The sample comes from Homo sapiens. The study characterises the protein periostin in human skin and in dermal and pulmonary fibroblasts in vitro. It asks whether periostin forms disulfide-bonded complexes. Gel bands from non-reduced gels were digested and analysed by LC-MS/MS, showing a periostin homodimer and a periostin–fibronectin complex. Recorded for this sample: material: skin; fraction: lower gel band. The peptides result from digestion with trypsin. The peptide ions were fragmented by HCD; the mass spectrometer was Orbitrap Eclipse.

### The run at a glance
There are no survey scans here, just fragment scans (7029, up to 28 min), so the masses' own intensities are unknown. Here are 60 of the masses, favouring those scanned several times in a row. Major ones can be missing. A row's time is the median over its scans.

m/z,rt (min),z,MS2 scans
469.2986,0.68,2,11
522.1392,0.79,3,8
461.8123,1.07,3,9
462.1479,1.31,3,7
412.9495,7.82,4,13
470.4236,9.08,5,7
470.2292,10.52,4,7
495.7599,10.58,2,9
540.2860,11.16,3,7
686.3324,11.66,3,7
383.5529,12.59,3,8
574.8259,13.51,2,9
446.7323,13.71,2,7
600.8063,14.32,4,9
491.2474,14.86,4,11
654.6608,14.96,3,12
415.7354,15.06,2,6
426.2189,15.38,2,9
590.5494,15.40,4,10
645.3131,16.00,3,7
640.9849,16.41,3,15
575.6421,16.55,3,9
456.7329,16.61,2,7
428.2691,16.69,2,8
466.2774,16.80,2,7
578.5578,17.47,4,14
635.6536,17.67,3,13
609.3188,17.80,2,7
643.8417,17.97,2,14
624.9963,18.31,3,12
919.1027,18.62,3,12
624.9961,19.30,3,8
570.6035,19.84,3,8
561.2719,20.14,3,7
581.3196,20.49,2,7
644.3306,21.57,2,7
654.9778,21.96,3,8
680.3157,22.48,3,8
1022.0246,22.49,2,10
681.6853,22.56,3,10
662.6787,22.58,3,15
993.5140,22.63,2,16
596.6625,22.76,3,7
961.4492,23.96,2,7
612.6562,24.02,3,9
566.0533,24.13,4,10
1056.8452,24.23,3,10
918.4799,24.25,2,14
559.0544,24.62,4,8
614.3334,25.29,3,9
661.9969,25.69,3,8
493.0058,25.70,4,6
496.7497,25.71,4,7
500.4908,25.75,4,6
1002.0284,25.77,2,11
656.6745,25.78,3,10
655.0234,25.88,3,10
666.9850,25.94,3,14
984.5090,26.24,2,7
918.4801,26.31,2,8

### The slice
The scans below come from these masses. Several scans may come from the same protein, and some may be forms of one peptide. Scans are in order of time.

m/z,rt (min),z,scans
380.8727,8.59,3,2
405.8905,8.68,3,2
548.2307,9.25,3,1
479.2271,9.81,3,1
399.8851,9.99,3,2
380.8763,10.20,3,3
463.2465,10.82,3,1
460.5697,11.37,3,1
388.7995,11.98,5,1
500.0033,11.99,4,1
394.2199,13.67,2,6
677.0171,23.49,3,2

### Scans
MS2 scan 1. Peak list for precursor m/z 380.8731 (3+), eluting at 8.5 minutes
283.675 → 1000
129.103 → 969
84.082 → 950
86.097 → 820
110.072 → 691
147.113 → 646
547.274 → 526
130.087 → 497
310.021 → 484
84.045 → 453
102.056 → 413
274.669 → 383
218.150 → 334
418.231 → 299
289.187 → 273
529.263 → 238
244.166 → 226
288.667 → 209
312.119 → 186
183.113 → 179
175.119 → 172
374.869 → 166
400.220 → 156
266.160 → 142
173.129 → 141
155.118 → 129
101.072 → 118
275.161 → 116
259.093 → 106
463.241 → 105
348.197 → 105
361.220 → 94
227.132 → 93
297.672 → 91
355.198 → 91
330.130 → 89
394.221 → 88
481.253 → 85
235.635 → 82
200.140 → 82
Top hit: HKQSLEEAAK, confident
What each peak is: imm(E-H2O) at 84.045 | imm(K-NH3) at 84.082 | imm(L/I) at 86.097 | imm(Q) at 101.072 | imm(E) at 102.056 | imm(H) at 110.072 | y1-H2O+ at 129.103 | y1-NH3+ at 130.087 | y1+ at 147.113 | y2-H2O+ at 200.140 | y2+ at 218.150 | internal EE at 259.093 | b2+ at 266.160 | b5-H2O++ at 288.667 | y3+ at 289.187 | b5++ at 297.672 | internal EEA-H2O at 312.119 | internal EEA at 330.130 | prec-H2O+++ at 374.869 | b3+ at 394.221 | y4-H2O+ at 400.220 | y4+ at 418.231 | b4-H2O+ at 463.241 | b4+ at 481.253 | y5-H2O+ at 529.263 | y5+ at 547.274

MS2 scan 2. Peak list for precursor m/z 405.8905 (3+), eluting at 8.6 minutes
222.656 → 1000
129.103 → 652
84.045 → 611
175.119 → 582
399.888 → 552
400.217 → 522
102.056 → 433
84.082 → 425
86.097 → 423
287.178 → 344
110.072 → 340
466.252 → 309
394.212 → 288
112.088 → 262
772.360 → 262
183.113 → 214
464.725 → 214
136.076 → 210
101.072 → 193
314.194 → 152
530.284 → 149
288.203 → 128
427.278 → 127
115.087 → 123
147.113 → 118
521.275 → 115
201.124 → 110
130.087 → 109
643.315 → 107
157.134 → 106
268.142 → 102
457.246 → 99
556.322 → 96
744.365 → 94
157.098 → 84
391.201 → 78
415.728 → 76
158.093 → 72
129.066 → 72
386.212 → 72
Top hit: QRTQEELRR, confident
What each peak is: imm(E-H2O) at 84.045 | imm(L/I) at 86.097 | a1+ at 101.072 | imm(E) at 102.056 | imm(R-NH3) at 112.088 | y1-NH3+ at 158.093 | y1+ at 175.119 | y3++ at 222.656 | b2-NH3+ at 268.142 | y4++ at 287.178 | y2-NH3+ at 314.194 | b3+ at 386.212 | prec-H2O+++ at 399.888 | prec-NH3+++ at 400.217 | y6++ at 415.728 | y3-NH3+ at 427.278 | y7-H2O++ at 457.246 | y7++ at 466.252 | b8++ at 521.275 | y4-NH3+ at 556.322 | b5+ at 643.315 | a6+ at 744.365 | b6+ at 772.360

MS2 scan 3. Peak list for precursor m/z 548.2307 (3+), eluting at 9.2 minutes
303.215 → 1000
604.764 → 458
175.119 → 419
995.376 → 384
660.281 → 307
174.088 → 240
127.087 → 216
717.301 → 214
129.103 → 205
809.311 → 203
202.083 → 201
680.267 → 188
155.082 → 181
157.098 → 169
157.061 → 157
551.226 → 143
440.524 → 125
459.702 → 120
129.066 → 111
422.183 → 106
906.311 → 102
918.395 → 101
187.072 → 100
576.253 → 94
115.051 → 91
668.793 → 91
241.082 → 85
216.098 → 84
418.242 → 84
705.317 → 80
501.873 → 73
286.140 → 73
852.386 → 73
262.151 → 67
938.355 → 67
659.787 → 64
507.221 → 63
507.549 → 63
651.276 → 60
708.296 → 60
Top hit: NSQGSE[Carbamidomethyl]MFGDDDKR, possible; or NSQGSEM[Carbamidomethyl]FGDDDKR, unlikely
Too few site-determining ions to place the modification firmly.
What each peak is (best match): a2+ at 174.088 | y1+ at 175.119 | b2+ at 202.083 | y2+ at 303.215 | y3+ at 418.242 | y6+ at 705.317 | y7+ at 852.386

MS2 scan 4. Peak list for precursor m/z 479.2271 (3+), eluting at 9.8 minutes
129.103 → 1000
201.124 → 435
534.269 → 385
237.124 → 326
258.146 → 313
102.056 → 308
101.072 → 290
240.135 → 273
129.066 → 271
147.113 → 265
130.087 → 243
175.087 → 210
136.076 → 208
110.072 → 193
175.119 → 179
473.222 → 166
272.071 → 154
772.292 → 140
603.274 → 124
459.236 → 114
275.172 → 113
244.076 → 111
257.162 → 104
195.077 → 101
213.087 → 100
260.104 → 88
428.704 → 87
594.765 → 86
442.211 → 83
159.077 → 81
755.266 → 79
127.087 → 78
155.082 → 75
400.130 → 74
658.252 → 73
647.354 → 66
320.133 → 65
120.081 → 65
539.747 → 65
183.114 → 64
Top hit: QC[Carbamidomethyl]EKENLGW[Oxidation]QK, possible
What each peak is: a1+ at 101.072 | imm(E) at 102.056 | y1-H2O+ at 129.103 | y1-NH3+ at 130.087 | y1+ at 147.113 | y2-H2O+ at 257.162 | y2-NH3+ at 258.146 | b2-NH3+ at 272.071 | y2+ at 275.172 | b3-H2O+ at 400.130 | y3-H2O+ at 459.236 | prec-H2O+++ at 473.222 | y4+ at 534.269 | y5+ at 647.354 | b5-NH3+ at 658.252 | b6-NH3+ at 772.292

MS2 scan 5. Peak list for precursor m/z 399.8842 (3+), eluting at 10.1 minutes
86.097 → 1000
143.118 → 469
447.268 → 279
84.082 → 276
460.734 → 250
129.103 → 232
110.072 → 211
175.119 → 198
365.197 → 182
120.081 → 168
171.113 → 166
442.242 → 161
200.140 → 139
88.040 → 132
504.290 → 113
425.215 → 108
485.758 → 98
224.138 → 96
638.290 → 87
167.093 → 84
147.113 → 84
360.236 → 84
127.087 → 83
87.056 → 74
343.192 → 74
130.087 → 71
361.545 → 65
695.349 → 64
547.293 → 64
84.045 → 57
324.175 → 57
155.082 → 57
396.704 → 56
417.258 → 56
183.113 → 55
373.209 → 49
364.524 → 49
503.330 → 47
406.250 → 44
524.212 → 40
Top hit: NLH[Carbamidomethyl]SEISGKR, unlikely; or NLHSE[Carbamidomethyl]ISGKR, unlikely; or NLHSEISGK[Carbamidomethyl]R, unlikely
Too few site-determining ions to place the modification firmly.
What each peak is (best match): imm(E-H2O) at 84.045 | imm(K-NH3) at 84.082 | imm(L/I) at 86.097 | a1+ at 87.056 | imm(H) at 110.072 | y1+ at 175.119 | a2+ at 200.140 | y4++ at 224.138 | y8+++ at 324.175 | y3+ at 360.236 | y4+ at 447.268 | y8++ at 485.758 | b5+ at 638.290

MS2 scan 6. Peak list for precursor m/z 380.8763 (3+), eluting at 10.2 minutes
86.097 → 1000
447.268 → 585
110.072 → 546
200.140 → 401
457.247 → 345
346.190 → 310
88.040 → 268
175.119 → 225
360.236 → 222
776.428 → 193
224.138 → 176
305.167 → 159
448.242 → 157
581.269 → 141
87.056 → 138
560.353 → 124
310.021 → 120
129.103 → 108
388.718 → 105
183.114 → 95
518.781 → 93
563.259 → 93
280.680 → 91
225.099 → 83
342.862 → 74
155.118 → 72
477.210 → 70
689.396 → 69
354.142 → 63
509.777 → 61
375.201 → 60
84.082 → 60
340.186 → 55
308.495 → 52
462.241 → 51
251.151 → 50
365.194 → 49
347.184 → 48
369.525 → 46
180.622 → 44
Top hit: NLHSEISGKR, confident
What each peak is: imm(K-NH3) at 84.082 | imm(L/I) at 86.097 | a1+ at 87.056 | imm(H) at 110.072 | y1+ at 175.119 | y3++ at 180.622 | a2+ at 200.140 | y4++ at 224.138 | internal HS at 225.099 | internal LH at 251.151 | y5++ at 280.680 | y8+++ at 305.167 | y9+++ at 342.862 | b3-H2O+ at 347.184 | internal HSE at 354.142 | y3+ at 360.236 | b3+ at 365.194 | prec-NH3+++ at 375.201 | y7++ at 388.718 | y4+ at 447.268 | y8-H2O++ at 448.242 | y8++ at 457.247 | y5+ at 560.353 | b5-H2O+ at 563.259 | b5+ at 581.269 | y6+ at 689.396 | y7+ at 776.428

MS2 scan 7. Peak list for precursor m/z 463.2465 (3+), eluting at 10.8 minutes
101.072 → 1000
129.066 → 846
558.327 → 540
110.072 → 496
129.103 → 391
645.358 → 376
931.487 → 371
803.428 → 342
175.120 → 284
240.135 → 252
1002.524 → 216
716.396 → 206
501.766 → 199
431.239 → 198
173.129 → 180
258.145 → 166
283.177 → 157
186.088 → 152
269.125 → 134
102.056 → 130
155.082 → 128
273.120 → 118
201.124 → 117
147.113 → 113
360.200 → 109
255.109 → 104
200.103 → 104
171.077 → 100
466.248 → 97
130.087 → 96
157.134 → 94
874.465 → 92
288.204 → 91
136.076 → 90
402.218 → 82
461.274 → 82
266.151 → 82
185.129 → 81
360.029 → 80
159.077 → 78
Top hit: GAGSIAGASASPK[Carbamidomethyl]EK, likely
What each peak is: a2+ at 101.072 | imm(E) at 102.056 | b2+ at 129.066 | y1-H2O+ at 129.103 | y1-NH3+ at 130.087 | y1+ at 147.113 | internal IA-CO at 157.134 | internal AS at 159.077 | internal SI-CO at 173.129 | internal IA at 185.129 | b3+ at 186.088 | internal AGA at 200.103 | internal SI at 201.124 | b4-H2O+ at 255.109 | y2-H2O+ at 258.145 | b4+ at 273.120 | internal PK[Carbamidomethyl] at 283.177 | y7++ at 402.218 | y3+ at 461.274 | y9++ at 466.248 | y10++ at 501.766 | y4+ at 558.327 | y5+ at 645.358 | y6+ at 716.396 | y7+ at 803.428 | y8+ at 874.465 | y9+ at 931.487 | y10+ at 1002.524

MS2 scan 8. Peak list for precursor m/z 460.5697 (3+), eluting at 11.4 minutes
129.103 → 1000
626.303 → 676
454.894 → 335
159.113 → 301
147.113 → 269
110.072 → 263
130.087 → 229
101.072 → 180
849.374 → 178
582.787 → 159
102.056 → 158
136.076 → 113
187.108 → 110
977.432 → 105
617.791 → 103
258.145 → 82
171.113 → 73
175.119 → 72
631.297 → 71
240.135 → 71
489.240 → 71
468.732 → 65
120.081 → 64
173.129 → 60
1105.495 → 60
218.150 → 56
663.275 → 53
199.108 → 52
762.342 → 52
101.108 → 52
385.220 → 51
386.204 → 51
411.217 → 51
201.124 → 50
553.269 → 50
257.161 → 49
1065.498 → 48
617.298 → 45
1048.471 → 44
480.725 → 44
Top hit: KSVEDRFDQQK, confident
What each peak is: imm(Q) at 101.072 | a1+ at 101.108 | imm(E) at 102.056 | imm(F) at 120.081 | y1-H2O+ at 129.103 | y1-NH3+ at 130.087 | y1+ at 147.113 | internal SV-CO at 159.113 | internal SV at 187.108 | b2-NH3+ at 199.108 | y2-H2O+ at 257.161 | y2-NH3+ at 258.145 | y3-H2O+ at 385.220 | y3-NH3+ at 386.204 | y6++ at 411.217 | prec-NH3+++ at 454.894 | y7++ at 468.732 | b8-NH3++ at 480.725 | b8++ at 489.240 | b9++ at 553.269 | y9++ at 582.787 | b10++ at 617.298 | y10-NH3++ at 617.791 | y10++ at 626.303 | y8-NH3+ at 1048.471 | y8+ at 1065.498

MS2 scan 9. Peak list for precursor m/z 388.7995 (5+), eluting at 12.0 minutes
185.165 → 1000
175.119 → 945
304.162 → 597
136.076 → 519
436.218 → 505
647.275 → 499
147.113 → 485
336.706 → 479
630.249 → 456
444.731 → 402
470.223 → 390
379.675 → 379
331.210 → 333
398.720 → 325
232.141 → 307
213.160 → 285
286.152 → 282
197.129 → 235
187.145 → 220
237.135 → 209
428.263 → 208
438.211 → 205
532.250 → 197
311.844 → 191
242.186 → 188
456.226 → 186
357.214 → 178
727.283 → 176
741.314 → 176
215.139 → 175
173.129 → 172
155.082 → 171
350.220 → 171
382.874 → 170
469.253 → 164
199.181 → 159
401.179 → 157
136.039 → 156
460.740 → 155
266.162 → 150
Top hit: IVHKGDEC[Carbamidomethyl]ILKDNNER, confident
What each peak is: y1+ at 175.119 | a2+ at 185.165 | b2+ at 213.160 | internal VH at 237.135 | internal LK at 242.186 | internal HK at 266.162 | y2-H2O+ at 286.152 | y2+ at 304.162 | b3+ at 350.220 | internal LKD at 357.214 | y6-NH3++ at 379.675 | y3-NH3+ at 401.179 | y7-NH3++ at 436.218 | internal HKGD at 438.211 | y7++ at 444.731 | b8++ at 470.223 | y4+ at 532.250 | y5-NH3+ at 630.249 | y5+ at 647.275

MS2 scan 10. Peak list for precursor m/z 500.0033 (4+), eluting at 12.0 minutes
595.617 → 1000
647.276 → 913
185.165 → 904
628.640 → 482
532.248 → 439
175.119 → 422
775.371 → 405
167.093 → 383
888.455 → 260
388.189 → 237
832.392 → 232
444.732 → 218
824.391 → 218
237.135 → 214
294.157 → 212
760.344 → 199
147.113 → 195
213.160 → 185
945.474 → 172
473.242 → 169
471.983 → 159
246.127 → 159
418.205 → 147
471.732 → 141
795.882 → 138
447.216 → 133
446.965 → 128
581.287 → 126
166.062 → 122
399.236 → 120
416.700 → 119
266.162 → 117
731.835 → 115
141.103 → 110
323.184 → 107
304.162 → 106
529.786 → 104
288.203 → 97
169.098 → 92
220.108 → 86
Top hit: IVH[Carbamidomethyl]KGDEC[Carbamidomethyl]ILKDNNER, unlikely; or IVHKGDE[Carbamidomethyl]C[Carbamidomethyl]ILKDNNER, unlikely; or IVHK[Carbamidomethyl]GDEC[Carbamidomethyl]ILKDNNER, unlikely; or IVHKGDEC[Carbamidomethyl]ILK[Carbamidomethyl]DNNER, unlikely
Too few site-determining ions to place the modification firmly.
What each peak is (best match): y1+ at 175.119 | a2+ at 185.165 | b2+ at 213.160 | internal VH[Carbamidomethyl]-CO at 266.162 | internal VH[Carbamidomethyl] at 294.157 | y2+ at 304.162 | internal H[Carbamidomethyl]K at 323.184 | y6++ at 388.189 | y3+ at 418.205 | y7++ at 444.732 | y14++++ at 446.965 | y14++++ 13C at 447.216 | y15++++ at 471.732 | y15++++ 13C at 471.983 | y4+ at 532.248 | y9++ at 581.287 | y14+++ at 595.617 | y15+++ at 628.640 | y5+ at 647.276 | y12++ at 731.835 | y6+ at 775.371 | y13++ at 795.882 | y7+ at 888.455

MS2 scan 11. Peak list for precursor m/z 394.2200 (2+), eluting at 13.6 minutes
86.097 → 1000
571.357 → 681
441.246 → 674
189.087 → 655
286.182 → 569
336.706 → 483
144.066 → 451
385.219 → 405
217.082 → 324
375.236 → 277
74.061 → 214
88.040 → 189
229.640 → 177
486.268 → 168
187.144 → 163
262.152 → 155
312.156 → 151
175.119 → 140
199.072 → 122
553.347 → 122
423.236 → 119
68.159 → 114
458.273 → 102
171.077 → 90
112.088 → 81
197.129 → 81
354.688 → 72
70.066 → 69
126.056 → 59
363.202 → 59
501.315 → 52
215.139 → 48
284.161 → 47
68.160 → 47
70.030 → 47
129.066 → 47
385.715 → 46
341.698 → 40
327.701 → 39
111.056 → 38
Top hit: unidentified

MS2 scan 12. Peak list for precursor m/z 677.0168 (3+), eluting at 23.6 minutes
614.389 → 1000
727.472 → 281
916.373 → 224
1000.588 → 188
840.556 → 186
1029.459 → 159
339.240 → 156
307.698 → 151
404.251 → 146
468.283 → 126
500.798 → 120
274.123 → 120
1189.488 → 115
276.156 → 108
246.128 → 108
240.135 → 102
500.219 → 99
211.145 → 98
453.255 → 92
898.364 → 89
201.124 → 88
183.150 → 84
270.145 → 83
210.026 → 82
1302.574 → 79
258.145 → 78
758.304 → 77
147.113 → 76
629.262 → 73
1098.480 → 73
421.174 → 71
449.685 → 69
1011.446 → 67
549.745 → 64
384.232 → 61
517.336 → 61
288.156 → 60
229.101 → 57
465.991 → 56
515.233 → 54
Top hit: C[Pyro-carbamidomethyl]IKDEETGLC[Carbamidomethyl]LLPLKEK, likely
What each peak is: y1+ at 147.113 | internal LP-CO at 183.150 | internal LP at 211.145 | a2+ at 229.101 | internal LC[Carbamidomethyl]-CO at 246.128 | y2-H2O+ at 258.145 | internal LC[Carbamidomethyl] at 274.123 | y2+ at 276.156 | y5++ at 307.698 | internal PLK at 339.240 | y3+ at 404.251 | b7-H2O++ at 421.174 | b8-H2O++ at 449.685 | internal PLKE at 468.283 | b4+ at 500.219 | y8++ at 500.798 | b9++ at 515.233 | y4+ at 517.336 | y5+ at 614.389 | b5+ at 629.262 | y6+ at 727.472 | b6+ at 758.304 | y7+ at 840.556 | b8-H2O+ at 898.364 | b8+ at 916.373 | y8+ at 1000.588 | b9-H2O+ at 1011.446 | b9+ at 1029.459 | b10+ at 1189.488 | b11+ at 1302.574

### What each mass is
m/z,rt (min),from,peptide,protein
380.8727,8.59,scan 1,HKQSLEEAAK,DSP
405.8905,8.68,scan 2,QRTQEELRR,DSP
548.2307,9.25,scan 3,NSQGSE[Carbamidomethyl]MFGDDDKR (only a guess),"DSP, if the peptide is right"
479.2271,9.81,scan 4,QC[Carbamidomethyl]EKENLGW[Oxidation]QK (only a guess),"DSP, if the peptide is right"
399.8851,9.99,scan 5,NLH[Carbamidomethyl]SEISGKR (only a guess),"DSP, if the peptide is right"
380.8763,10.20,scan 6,NLHSEISGKR,DSP
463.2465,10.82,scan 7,GAGSIAGASASPK[Carbamidomethyl]EK (uncertain),"DSP, if the peptide is right"
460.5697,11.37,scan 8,KSVEDRFDQQK,DSP
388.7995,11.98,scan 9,IVHKGDEC[Carbamidomethyl]ILKDNNER,DSP
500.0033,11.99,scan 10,IVH[Carbamidomethyl]KGDEC[Carbamidomethyl]ILKDNNER (only a guess),"DSP, if the peptide is right"
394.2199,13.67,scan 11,not assigned,-
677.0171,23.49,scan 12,C[Pyro-carbamidomethyl]IKDEETGLC[Carbamidomethyl]LLPLKEK (uncertain),"DSP, if the peptide is right"

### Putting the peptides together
- Scans 1, 2, 6, 8 and 9: 5 peptides of Desmoplakin (DSP, P15924). These scans cover residues 475-490, 932-941, 1126-1136, 1309-1318 and 1648-1656 of its 2871 residues. Scans 3, 4, 5, 7, 10 and 12 may belong here too.